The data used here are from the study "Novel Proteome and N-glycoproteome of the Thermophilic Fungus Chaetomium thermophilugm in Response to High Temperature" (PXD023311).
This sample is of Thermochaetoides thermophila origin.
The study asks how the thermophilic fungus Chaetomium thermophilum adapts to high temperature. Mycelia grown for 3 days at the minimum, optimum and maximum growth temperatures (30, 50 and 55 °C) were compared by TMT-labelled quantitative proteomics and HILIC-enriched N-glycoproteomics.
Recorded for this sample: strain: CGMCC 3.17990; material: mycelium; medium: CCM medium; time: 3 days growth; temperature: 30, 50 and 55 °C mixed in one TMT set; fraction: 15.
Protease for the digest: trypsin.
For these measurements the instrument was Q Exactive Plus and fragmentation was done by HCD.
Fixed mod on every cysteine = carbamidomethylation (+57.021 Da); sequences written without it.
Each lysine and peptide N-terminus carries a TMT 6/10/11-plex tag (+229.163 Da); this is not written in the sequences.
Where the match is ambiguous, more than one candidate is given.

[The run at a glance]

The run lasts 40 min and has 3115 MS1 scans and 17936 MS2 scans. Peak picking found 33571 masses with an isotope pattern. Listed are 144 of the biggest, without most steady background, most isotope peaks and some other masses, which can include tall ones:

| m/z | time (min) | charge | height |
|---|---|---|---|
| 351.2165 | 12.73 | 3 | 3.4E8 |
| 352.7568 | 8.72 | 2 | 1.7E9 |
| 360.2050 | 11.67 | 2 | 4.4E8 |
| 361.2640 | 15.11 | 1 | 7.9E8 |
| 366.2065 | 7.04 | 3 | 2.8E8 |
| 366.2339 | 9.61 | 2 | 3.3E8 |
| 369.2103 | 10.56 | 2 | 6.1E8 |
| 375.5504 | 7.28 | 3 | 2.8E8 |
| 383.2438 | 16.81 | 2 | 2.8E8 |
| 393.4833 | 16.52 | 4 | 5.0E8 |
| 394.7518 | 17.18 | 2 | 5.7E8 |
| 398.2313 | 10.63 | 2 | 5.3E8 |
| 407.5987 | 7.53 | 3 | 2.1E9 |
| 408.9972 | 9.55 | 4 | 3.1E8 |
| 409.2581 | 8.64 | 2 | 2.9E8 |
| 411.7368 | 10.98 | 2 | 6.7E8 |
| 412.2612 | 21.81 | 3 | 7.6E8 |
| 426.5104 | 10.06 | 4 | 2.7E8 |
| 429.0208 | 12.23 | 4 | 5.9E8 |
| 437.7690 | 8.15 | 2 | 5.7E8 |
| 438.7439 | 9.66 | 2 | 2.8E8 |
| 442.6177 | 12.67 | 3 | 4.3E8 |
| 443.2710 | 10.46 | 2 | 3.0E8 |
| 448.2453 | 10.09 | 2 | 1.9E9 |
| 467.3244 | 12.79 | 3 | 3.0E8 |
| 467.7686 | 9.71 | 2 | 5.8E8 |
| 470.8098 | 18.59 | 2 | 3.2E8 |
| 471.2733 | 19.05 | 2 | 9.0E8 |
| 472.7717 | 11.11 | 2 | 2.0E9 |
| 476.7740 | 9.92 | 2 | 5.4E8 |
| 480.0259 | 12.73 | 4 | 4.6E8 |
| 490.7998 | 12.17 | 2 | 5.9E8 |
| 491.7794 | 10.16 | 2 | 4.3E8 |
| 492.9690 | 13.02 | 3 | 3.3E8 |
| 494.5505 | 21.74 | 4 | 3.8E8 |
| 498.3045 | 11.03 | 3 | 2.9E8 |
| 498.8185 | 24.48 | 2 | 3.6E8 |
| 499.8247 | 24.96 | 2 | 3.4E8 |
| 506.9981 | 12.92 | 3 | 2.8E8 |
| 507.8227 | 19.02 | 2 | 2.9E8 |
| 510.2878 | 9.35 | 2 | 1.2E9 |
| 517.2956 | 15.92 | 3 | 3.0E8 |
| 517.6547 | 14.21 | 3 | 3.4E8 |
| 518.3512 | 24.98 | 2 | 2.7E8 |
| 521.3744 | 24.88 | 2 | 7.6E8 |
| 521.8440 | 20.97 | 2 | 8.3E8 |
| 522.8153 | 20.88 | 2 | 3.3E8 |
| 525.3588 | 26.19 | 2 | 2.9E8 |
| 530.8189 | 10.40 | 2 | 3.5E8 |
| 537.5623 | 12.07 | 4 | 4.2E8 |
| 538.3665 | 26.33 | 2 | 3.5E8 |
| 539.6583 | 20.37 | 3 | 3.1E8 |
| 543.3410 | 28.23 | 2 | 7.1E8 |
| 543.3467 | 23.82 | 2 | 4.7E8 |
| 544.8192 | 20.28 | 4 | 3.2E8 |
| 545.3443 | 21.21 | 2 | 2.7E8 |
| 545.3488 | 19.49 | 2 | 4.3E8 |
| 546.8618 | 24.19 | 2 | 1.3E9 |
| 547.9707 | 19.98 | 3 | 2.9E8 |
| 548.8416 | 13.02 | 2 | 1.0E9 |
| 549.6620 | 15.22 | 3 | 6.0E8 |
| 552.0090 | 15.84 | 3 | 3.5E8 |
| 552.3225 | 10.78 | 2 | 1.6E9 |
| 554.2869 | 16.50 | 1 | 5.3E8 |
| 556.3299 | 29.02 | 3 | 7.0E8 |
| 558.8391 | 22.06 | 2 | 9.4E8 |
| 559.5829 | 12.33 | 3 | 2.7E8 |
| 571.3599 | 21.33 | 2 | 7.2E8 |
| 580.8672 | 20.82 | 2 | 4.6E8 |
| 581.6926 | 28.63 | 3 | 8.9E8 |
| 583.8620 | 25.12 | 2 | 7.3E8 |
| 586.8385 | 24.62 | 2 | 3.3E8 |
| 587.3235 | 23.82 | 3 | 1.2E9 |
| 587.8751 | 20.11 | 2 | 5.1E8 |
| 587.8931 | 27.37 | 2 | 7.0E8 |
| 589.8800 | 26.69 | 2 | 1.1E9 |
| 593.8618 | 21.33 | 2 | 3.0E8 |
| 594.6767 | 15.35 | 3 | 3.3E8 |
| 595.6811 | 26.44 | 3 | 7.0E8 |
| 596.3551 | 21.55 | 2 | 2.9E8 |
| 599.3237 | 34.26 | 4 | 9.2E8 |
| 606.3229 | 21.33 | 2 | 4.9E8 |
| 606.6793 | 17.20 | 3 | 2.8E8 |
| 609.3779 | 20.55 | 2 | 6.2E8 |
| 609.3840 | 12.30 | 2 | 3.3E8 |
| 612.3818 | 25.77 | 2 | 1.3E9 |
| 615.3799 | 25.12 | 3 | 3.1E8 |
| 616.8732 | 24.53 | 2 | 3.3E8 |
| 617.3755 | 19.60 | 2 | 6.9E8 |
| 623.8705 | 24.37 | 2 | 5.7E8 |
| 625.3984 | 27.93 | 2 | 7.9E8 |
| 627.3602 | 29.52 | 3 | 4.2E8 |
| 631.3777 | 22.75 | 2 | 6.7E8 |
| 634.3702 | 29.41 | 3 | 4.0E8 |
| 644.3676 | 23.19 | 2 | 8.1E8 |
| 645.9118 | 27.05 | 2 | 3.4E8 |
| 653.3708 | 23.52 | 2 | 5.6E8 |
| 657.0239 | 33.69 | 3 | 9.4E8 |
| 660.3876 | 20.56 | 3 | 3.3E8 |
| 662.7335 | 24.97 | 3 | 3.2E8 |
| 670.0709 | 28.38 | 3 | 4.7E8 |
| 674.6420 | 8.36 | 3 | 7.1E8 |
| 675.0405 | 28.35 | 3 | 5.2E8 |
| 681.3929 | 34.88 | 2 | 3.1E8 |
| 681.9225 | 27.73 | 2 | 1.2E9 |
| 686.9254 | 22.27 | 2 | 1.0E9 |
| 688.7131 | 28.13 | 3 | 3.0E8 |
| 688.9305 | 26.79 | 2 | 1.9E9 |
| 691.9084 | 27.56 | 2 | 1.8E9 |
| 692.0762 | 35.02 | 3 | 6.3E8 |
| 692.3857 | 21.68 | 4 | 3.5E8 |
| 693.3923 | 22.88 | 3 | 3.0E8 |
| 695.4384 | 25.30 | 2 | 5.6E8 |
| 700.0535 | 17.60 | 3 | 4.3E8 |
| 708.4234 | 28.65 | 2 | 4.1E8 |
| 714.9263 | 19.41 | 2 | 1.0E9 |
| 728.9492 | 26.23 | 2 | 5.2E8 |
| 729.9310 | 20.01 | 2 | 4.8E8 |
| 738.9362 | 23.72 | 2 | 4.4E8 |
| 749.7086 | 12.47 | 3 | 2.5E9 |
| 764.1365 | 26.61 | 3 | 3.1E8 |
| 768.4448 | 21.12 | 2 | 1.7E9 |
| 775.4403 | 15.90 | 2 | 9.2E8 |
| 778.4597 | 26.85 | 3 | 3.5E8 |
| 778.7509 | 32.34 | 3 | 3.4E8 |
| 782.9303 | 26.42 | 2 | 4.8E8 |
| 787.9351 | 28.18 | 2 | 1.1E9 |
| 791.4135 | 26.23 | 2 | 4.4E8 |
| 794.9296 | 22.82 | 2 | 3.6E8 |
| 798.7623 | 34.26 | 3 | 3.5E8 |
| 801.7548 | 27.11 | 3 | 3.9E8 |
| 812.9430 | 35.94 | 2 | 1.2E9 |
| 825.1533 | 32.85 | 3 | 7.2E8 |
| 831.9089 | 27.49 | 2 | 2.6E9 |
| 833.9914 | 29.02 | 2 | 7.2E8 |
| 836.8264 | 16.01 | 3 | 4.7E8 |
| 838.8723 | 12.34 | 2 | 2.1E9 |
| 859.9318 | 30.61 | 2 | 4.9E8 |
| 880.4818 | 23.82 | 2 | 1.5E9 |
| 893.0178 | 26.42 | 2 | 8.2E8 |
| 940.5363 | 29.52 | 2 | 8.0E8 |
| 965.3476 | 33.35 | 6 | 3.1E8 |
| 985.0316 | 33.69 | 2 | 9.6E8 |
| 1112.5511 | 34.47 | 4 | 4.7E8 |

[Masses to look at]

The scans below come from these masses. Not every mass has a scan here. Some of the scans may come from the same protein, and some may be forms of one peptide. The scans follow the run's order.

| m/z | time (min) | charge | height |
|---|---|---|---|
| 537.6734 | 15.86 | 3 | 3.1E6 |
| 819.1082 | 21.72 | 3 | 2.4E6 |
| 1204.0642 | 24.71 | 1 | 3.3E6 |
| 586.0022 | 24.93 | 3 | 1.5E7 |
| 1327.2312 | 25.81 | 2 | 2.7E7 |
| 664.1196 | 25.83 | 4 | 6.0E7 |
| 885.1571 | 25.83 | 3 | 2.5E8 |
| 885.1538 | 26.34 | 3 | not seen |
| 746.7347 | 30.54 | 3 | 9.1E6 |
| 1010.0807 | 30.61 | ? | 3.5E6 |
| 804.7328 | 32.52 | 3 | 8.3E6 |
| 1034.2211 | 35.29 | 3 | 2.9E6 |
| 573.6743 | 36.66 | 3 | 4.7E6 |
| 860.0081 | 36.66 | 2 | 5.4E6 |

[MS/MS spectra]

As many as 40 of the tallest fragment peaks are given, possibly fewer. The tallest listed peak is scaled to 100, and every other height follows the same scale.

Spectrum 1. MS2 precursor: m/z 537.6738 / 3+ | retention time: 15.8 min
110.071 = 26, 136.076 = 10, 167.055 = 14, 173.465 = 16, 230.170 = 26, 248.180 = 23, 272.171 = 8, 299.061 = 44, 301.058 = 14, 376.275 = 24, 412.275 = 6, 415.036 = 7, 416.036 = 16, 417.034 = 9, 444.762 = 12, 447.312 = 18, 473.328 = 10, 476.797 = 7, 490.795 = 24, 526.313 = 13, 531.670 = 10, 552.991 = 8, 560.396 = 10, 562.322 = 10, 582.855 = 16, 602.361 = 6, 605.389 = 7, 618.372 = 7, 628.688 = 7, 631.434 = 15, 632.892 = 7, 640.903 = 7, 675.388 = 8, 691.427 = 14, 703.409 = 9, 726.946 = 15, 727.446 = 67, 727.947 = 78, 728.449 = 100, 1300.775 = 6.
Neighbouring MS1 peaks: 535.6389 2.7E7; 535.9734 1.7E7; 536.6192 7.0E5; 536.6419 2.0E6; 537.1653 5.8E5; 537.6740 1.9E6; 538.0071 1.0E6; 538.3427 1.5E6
Assignment: TKYEALAK - near certain, 99%
Source protein: Uncharacterized protein (CTHT_0011900, G0S106, Chaetomium thermophilum)
Assignments: whole tag = 230.17; b_4^2+ = 490.80; y_1 = 376.28; y_2 = 447.31; b_6^2+ = 582.86; y_4 = 631.43; b_5^2+ = 526.31; imm. Y = 136.08; precursor-H2O^3+ = 531.67; y_3 = 560.40; b_7^2+ = 618.37; y_7^2+ = 640.90

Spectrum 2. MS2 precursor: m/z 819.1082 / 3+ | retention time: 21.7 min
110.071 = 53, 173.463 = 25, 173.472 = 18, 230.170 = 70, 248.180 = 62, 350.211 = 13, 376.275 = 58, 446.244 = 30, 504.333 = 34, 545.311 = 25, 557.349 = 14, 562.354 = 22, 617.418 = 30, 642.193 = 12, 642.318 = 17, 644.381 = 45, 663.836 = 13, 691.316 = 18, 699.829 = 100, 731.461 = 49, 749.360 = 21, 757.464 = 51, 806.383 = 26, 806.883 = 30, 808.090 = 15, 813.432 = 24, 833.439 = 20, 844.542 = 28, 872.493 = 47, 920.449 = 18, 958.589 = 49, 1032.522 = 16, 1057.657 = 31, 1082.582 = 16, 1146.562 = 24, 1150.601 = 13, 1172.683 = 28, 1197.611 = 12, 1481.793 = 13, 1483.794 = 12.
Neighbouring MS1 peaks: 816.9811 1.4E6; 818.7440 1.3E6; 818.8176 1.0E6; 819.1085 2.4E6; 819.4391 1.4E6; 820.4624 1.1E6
Assignment: TDVVIN(deam)CNHDVNLNLQK - near certain, 99%
Source protein: Uncharacterized protein (CTHT_0011900, G0S106, Chaetomium thermophilum)
Assignments: b_10^2+ = 699.83; whole tag = 230.17; y_1 = 376.28; imm. H = 110.07; b_5 = 757.46; y_4 = 731.46; y_6 = 958.59; b_6 = 872.49; b_4 = 644.38; y_2 = 504.33; y_7 = 1057.66; b_2 = 446.24; b_12^2+ iso1 = 806.88; y_3 = 617.42; y_8 = 1172.68; y_5 = 844.54; b_12^2+ = 806.38; b_3 = 545.31; precursor-NH3^3+ = 813.43; b_8 = 1146.56; b_11^2+ = 749.36; b_10-NH3^2+ = 691.32; b_9^2+ = 642.32; b_7 = 1032.52

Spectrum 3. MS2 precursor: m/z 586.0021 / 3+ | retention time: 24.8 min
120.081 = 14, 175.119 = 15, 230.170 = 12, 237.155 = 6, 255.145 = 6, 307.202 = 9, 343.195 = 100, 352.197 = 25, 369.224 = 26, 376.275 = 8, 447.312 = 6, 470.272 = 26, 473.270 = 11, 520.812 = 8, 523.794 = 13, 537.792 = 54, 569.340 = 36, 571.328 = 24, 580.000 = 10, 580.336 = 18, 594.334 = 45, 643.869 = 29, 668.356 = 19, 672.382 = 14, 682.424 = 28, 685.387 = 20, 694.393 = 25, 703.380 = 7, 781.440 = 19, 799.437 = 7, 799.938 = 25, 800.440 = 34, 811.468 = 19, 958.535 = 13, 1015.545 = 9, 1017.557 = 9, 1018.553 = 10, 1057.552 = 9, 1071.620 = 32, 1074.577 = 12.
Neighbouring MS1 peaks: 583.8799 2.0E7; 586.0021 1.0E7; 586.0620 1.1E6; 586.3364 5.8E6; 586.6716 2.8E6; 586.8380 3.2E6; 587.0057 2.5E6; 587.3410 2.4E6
Assignment: SRPDLFEIVTPPR - near certain, 99%
Source protein: Aromatic-L-amino-acid decarboxylase-like protein (CTHT_0032830, G0S5G0, Chaetomium thermophilum)
Assignments: b_4^2+ = 343.20; b_7^2+ = 537.79; b_8^2+ = 594.33; y_5 = 569.34; y_9 = 1071.62; b_9^2+ = 643.87; y_6 = 682.42; y_4 = 470.27; y_3 = 369.22; b_10^2+ = 694.39; y_3-NH3 = 352.20; b_4 = 685.39; y_7 = 811.47; b_4-NH3 = 668.36; b_5-NH3 = 781.44; precursor-H2O^3+ iso1 = 580.34; y_1 = 175.12; imm. F = 120.08; y_8 = 958.54; whole tag = 230.17; b_7 = 1074.58; b_6^2+ = 473.27; precursor-H2O^3+ = 580.00; b_7-NH3 = 1057.55; y_2-NH3 = 255.15; b_2^2+ = 237.16

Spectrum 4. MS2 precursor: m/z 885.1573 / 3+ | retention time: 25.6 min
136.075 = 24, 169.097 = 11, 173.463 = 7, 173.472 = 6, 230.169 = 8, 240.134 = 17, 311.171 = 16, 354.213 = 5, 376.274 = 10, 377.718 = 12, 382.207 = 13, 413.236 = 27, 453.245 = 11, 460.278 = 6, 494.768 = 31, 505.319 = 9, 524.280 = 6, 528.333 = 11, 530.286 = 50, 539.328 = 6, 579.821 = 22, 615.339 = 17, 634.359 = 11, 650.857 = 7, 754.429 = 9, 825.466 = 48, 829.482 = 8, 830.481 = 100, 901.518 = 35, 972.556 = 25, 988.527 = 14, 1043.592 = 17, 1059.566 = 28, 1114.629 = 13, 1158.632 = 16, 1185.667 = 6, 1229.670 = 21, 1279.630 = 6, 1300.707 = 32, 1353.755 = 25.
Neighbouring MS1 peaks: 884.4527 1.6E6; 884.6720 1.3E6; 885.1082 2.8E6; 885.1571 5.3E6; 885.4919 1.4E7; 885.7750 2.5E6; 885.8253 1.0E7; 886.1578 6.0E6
Assignment: IANPEAYAVAAPAAAAAAPVEEK - near certain, 99%
Source protein: 60S acidic ribosomal protein P0 (CTHT_0067070, G0SGP3, Chaetomium thermophilum)
Assignments: y_5 = 830.48; b_6 = 825.47; y_6 = 901.52; b_11 = 1300.71; b_8 = 1059.57; y_7 = 972.56; y_12 = 1353.76; imm. Y = 136.08; b_10 = 1229.67; int AAP = 240.13; y_8 = 1043.59; int AAPA = 311.17; b_9 = 1158.63; b_7 = 988.53; int PAAAA = 382.21; y_9 = 1114.63; b_3 = 528.33; int PAAAAA = 453.25; int AP = 169.10; y_3 = 634.36; y_1 = 376.27; b_5 = 754.43; y_2 = 505.32; whole tag = 230.17; y_10 = 1185.67

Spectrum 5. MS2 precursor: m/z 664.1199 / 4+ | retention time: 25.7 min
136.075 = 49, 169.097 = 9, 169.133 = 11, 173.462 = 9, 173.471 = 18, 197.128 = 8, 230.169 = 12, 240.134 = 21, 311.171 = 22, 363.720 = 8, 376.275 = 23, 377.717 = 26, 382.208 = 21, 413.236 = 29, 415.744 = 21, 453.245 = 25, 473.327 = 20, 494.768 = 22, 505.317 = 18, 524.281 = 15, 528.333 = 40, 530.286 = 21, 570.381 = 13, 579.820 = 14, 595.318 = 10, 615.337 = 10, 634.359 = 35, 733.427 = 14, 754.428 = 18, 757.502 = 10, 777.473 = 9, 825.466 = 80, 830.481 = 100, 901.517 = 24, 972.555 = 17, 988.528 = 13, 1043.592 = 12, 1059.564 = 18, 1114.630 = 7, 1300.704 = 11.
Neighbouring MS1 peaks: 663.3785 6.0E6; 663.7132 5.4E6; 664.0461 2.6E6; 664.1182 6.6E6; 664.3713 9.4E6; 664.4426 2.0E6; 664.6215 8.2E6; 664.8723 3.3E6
Same neutral mass as scan 4, in a different charge state and at about the same time. Recurring here: scan 4's y_1, y_2, y_3, y_5, y_6, y_7, y_8 and y_9.
Assignment: IANPEAYAVAAPAAAAAAPVEEK - near certain, 99%
Source protein: 60S acidic ribosomal protein P0 (CTHT_0067070, G0SGP3, Chaetomium thermophilum)
Assignments: y_5 = 830.48; b_6 = 825.47; imm. Y = 136.08; b_3 = 528.33; y_3 = 634.36; int PAAAAA = 453.25; y_6 = 901.52; y_1 = 376.28; int AAPA = 311.17; int AAP = 240.13; y_5^2+ = 415.74; int PAAAA = 382.21; b_8 = 1059.56; b_5 = 754.43; y_2 = 505.32; y_7 = 972.56; y_4 = 733.43; b_7 = 988.53; whole tag = 230.17; y_8 = 1043.59; int PV-CO = 169.13; b_11 = 1300.70; int AP = 169.10; int PV = 197.13; y_9 = 1114.63

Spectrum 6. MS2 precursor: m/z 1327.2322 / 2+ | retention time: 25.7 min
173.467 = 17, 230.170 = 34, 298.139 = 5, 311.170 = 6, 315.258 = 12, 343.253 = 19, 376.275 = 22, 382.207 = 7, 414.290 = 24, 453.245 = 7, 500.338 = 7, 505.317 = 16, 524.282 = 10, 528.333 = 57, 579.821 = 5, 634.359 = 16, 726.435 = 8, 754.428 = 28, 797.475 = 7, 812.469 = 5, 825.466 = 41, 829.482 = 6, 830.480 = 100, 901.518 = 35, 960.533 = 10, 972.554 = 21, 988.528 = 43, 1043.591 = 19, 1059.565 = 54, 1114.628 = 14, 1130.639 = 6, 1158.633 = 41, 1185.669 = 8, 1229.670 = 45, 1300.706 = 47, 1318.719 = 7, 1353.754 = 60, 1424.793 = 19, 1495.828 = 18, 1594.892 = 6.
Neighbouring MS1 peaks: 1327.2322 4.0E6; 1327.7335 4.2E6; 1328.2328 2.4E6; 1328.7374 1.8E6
The same neutral mass as scan 4, in a different charge state and at about the same time. Shared peaks include scan 4's y_3, y_5, y_6, y_7, y_8, y_9, y_10 and y_12.
Assignment: IANPEAYAVAAPAAAAAAPVEEK - near certain, 99%
Source protein: 60S acidic ribosomal protein P0 (CTHT_0067070, G0SGP3, Chaetomium thermophilum)
Assignments: y_5 = 830.48; y_12 = 1353.75; b_3 = 528.33; b_8 = 1059.57; b_11 = 1300.71; b_10 = 1229.67; b_7 = 988.53; b_9 = 1158.63; b_6 = 825.47; y_6 = 901.52; whole tag = 230.17; b_5 = 754.43; b_2 = 414.29; y_1 = 376.28; y_7 = 972.55; y_8 = 1043.59; b_1 = 343.25; y_13 = 1424.79; y_14 = 1495.83; y_2 = 505.32; y_3 = 634.36; y_9 = 1114.63; a_1 = 315.26; a_7 = 960.53; y_10 = 1185.67; a_5 = 726.44; precursor-NH3^2+ = 1318.72; a_6 = 797.48; a_3 = 500.34; int PAAAA = 382.21; int PAAAAA = 453.25; a_9 = 1130.64; int AAPA = 311.17; y_15 = 1594.89; y_5-H2O = 812.47; int PEA = 298.14

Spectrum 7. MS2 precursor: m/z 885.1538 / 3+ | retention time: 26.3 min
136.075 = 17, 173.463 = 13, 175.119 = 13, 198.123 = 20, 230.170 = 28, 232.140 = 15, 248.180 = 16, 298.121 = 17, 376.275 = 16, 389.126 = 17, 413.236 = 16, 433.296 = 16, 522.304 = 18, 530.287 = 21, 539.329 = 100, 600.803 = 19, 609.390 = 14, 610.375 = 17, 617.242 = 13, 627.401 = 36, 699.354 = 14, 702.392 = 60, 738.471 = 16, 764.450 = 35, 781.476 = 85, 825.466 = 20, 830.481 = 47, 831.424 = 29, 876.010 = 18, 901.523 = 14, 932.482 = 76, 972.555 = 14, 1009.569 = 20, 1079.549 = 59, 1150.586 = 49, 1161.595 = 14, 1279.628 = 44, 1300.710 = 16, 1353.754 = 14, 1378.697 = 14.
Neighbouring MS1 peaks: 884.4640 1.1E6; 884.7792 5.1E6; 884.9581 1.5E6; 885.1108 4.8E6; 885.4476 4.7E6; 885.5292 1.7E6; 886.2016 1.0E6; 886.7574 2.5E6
Same neutral mass as scan 6, in a different charge state. Recurring here: scan 6's b_6, b_11, y_1, y_5, y_6, y_7 and y_12.
Assignment: IANPEAYAVAAPAAAAAAPVEEK - very likely, 90%
Source protein: 60S acidic ribosomal protein P0 (CTHT_0067070, G0SGP3, Chaetomium thermophilum)
Assignments: y_5 = 830.48; whole tag = 230.17; b_6 = 825.47; y_8^2+ = 522.30; imm. Y = 136.08; b_11 = 1300.71; y_1 = 376.28; y_6 = 901.52; y_12 = 1353.75; y_7 = 972.56

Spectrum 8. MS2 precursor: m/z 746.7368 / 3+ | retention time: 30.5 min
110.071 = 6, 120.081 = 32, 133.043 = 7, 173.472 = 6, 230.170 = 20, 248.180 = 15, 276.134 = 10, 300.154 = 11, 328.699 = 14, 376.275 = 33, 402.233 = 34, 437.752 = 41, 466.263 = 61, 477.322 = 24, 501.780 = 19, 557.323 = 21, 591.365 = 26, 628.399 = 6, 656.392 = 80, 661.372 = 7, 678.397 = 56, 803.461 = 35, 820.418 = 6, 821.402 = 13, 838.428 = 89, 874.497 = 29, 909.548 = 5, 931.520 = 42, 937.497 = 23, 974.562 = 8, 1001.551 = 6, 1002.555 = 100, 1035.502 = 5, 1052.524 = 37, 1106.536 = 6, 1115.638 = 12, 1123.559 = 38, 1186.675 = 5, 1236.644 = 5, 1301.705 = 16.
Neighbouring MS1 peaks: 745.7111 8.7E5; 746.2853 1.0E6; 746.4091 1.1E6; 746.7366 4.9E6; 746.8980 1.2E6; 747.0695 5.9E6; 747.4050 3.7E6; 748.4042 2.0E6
Assignment: NVNVFAGAIADVCSNTK - near certain, 99%
Source protein: Uncharacterized protein (CTHT_0011900, G0S106, Chaetomium thermophilum)
Assignments: b_8 = 1002.56; y_5 = 838.43; b_4 = 656.39; y_4 = 678.40; b_7 = 931.52; y_8 = 1123.56; y_7 = 1052.52; b_5 = 803.46; y_1 = 376.28; imm. F = 120.08; b_6 = 874.50; y_3 = 591.37; y_2 = 477.32; y_6 = 937.50; b_3 = 557.32; whole tag = 230.17; b_11 = 1301.71; y_5-NH3 = 821.40; b_9 = 1115.64; int IAD = 300.15; int FAG = 276.13; a_8 = 974.56; y_4-NH3 = 661.37; imm. C(cam) = 133.04; a_4 = 628.40; y_5-H2O = 820.42; y_8-NH3 = 1106.54; b_10 = 1186.68; y_7-NH3 = 1035.50; y_9 = 1236.64

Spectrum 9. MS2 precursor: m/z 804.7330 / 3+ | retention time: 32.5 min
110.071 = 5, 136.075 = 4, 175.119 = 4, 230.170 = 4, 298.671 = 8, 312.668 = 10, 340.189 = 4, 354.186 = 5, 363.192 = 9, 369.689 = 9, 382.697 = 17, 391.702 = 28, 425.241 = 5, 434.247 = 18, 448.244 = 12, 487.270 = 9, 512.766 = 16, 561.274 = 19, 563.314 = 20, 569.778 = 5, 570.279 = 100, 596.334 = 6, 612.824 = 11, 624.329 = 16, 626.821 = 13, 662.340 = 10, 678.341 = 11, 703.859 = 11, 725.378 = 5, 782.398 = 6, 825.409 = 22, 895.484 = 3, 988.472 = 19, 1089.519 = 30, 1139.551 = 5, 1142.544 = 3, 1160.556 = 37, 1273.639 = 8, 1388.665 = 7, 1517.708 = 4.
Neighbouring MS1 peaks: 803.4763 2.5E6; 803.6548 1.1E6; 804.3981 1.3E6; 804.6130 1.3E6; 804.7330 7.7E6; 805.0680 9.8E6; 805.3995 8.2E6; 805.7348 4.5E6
Assignment: EAGHTGIEDIATYFDTLSSR - near certain, 99%
Source protein: Aromatic-L-amino-acid decarboxylase-like protein (CTHT_0032830, G0S5G0, Chaetomium thermophilum)
Assignments: b_9^2+ = 570.28; y_10 = 1160.56; y_9 = 1089.52; b_6^2+ = 391.70; y_7 = 825.41; y_5 = 563.31; y_8 = 988.47; b_9-H2O^2+ = 561.27; b_6-H2O^2+ = 382.70; b_4 = 624.33; b_8^2+ = 512.77; b_10^2+ = 626.82; b_7^2+ = 448.24; y_6 = 678.34; b_12-H2O^2+ = 703.86; b_4^2+ = 312.67; b_11^2+ = 662.34; b_3 = 487.27; b_5^2+ = 363.19; y_11 = 1273.64; y_12 = 1388.67; a_4 = 596.33; b_6 = 782.40; b_9 = 1139.55; imm. H = 110.07; b_5-H2O^2+ = 354.19; b_5 = 725.38; whole tag = 230.17; y_1 = 175.12; y_13 = 1517.71; imm. Y = 136.08; b_7 = 895.48; y_10-H2O = 1142.54

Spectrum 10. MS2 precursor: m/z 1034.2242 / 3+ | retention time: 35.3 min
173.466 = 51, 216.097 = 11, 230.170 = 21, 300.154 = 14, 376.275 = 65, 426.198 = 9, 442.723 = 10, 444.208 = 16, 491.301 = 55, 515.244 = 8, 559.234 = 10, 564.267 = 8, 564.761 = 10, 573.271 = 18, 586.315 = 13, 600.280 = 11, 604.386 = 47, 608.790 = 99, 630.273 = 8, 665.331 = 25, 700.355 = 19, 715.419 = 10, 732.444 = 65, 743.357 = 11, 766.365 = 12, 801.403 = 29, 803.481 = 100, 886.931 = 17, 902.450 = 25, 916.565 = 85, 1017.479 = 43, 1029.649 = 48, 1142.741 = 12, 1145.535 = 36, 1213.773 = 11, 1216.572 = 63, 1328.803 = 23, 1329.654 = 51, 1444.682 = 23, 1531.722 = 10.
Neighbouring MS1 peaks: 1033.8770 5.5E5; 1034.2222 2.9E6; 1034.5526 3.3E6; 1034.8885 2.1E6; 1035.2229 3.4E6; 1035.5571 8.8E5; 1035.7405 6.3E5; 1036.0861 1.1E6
Assignment: NNQNTTDQAIDSQIDALILAQLDK - near certain, 99%
Source protein: Uncharacterized protein (CTHT_0011900, G0S106, Chaetomium thermophilum)
Assignments: y_5 = 803.48; y_6 = 916.57; y_1 = 376.28; y_4 = 732.44; b_9 = 1216.57; y_2 = 491.30; b_10 = 1329.65; y_7 = 1029.65; y_3 = 604.39; b_7 = 1017.48; b_8 = 1145.54; b_5 = 801.40; b_6 = 902.45; b_11 = 1444.68; y_10 = 1328.80; whole tag = 230.17; b_4 = 700.36; int IDSQ = 444.21; int AID = 300.15; b_3 = 586.32; y_8 = 1142.74; y_9 = 1213.77; int NT = 216.10; y_4-NH3 = 715.42; b_12 = 1531.72

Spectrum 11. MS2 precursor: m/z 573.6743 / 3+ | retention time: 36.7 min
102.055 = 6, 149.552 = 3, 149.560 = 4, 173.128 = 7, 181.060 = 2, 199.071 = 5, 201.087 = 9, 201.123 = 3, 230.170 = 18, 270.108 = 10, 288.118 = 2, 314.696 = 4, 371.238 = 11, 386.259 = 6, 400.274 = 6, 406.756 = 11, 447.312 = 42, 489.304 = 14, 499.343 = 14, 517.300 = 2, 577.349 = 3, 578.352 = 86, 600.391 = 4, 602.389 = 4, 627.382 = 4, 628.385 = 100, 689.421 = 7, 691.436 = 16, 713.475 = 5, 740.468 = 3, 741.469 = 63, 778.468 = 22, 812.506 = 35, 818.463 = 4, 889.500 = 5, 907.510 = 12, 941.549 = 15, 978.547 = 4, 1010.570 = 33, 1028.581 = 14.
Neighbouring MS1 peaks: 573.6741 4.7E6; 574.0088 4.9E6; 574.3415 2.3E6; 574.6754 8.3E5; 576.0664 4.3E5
Assignment: GLVEIAESIMKA - near certain, 99%
Source protein: Aromatic-L-amino-acid decarboxylase-like protein (CTHT_0032830, G0S5G0, Chaetomium thermophilum)
Assignments: b_4 = 628.39; y_3 = 578.35; b_5 = 741.47; y_2 = 447.31; b_6 = 812.51; b_8-H2O = 1010.57; y_5 = 778.47; whole tag = 230.17; y_4 = 691.44; b_7 = 941.55; b_8 = 1028.58; b_3 = 499.34; int MK = 489.30; y_6 = 907.51; int AES-H2O = 270.11; int AE = 201.09; int SI-CO = 173.13; int SIMK = 689.42; imm. E = 102.06; b_2 = 400.27; a_5 = 713.48; y_6-H2O = 889.50; int IMK = 602.39; a_4 = 600.39; y_7 = 978.55; int SI = 201.12; int AES = 288.12

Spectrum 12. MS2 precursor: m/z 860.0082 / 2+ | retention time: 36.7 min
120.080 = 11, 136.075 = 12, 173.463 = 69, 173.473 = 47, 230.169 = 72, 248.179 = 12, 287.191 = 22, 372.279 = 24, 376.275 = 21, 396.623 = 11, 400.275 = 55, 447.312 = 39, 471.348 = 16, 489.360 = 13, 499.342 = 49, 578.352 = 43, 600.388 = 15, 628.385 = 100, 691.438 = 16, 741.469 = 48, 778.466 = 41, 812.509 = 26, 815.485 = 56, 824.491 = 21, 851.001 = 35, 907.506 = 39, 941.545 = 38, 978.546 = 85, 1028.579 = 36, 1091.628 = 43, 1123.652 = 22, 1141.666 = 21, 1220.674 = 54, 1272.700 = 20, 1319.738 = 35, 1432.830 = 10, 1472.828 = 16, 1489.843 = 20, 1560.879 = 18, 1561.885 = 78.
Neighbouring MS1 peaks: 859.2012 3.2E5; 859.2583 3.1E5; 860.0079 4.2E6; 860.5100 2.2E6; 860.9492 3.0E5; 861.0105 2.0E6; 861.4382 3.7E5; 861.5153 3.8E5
Same neutral mass as scan 11, in a different charge state and at about the same time. Recurring here: that scan's b_7, b_8, y_2, y_3, y_4, y_5, y_6 and y_7.
Assignment: GLVEIAESIMKA - near certain, 99%
Source protein: Aromatic-L-amino-acid decarboxylase-like protein (CTHT_0032830, G0S5G0, Chaetomium thermophilum)
Assignments: b_4 = 628.39; y_7 = 978.55; whole tag = 230.17; b_11^2+ = 815.49; b_2 = 400.28; y_9 = 1220.67; b_3 = 499.34; b_5 = 741.47; y_3 = 578.35; y_8 = 1091.63; y_5 = 778.47; y_2 = 447.31; y_6 = 907.51; b_7 = 941.55; b_8 = 1028.58; precursor-H2O^2+ = 851.00; y_10 = 1319.74; b_6 = 812.51; a_2 = 372.28; b_1 = 287.19; b_9-H2O = 1123.65; b_9 = 1141.67; b_10 = 1272.70; a_3 = 471.35; y_4 = 691.44; a_4 = 600.39; y_11 = 1432.83

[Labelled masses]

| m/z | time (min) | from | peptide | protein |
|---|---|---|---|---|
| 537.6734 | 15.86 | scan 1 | TKYEALAK | Uncharacterized protein (G0S106) |
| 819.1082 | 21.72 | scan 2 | TDVVIN(deam)CNHDVNLNLQK | Uncharacterized protein (G0S106) |
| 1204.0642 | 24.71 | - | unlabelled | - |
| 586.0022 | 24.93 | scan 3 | SRPDLFEIVTPPR | Aromatic-L-amino-acid decarboxylase-like protein (G0S5G0) |
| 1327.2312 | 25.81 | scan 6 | IANPEAYAVAAPAAAAAAPVEEK | 60S acidic ribosomal protein P0 (G0SGP3) |
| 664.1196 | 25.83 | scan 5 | IANPEAYAVAAPAAAAAAPVEEK | 60S acidic ribosomal protein P0 (G0SGP3) |
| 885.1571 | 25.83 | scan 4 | IANPEAYAVAAPAAAAAAPVEEK | 60S acidic ribosomal protein P0 (G0SGP3) |
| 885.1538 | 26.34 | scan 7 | IANPEAYAVAAPAAAAAAPVEEK | 60S acidic ribosomal protein P0 (G0SGP3) |
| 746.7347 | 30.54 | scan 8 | NVNVFAGAIADVCSNTK | Uncharacterized protein (G0S106) |
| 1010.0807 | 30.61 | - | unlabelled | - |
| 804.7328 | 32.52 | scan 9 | EAGHTGIEDIATYFDTLSSR | Aromatic-L-amino-acid decarboxylase-like protein (G0S5G0) |
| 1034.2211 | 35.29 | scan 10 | NNQNTTDQAIDSQIDALILAQLDK | Uncharacterized protein (G0S106) |
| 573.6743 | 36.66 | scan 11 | GLVEIAESIMKA | Aromatic-L-amino-acid decarboxylase-like protein (G0S5G0) |
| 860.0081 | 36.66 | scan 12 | GLVEIAESIMKA | Aromatic-L-amino-acid decarboxylase-like protein (G0S5G0) |

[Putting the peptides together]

- Scans 1, 2, 8 and 10: 4 peptides of Uncharacterized protein (CTHT_0011900, G0S106, Chaetomium thermophilum). These scans cover residues 445-452, 618-641, 716-732 and 779-795 of its 1050 residues.
- Scans 3, 9, 11 and 12: 3 peptides of Aromatic-L-amino-acid decarboxylase-like protein (CTHT_0032830, G0S5G0, Chaetomium thermophilum). These scans cover residues 8-27, 412-424 and 494-505 of its 505 residues.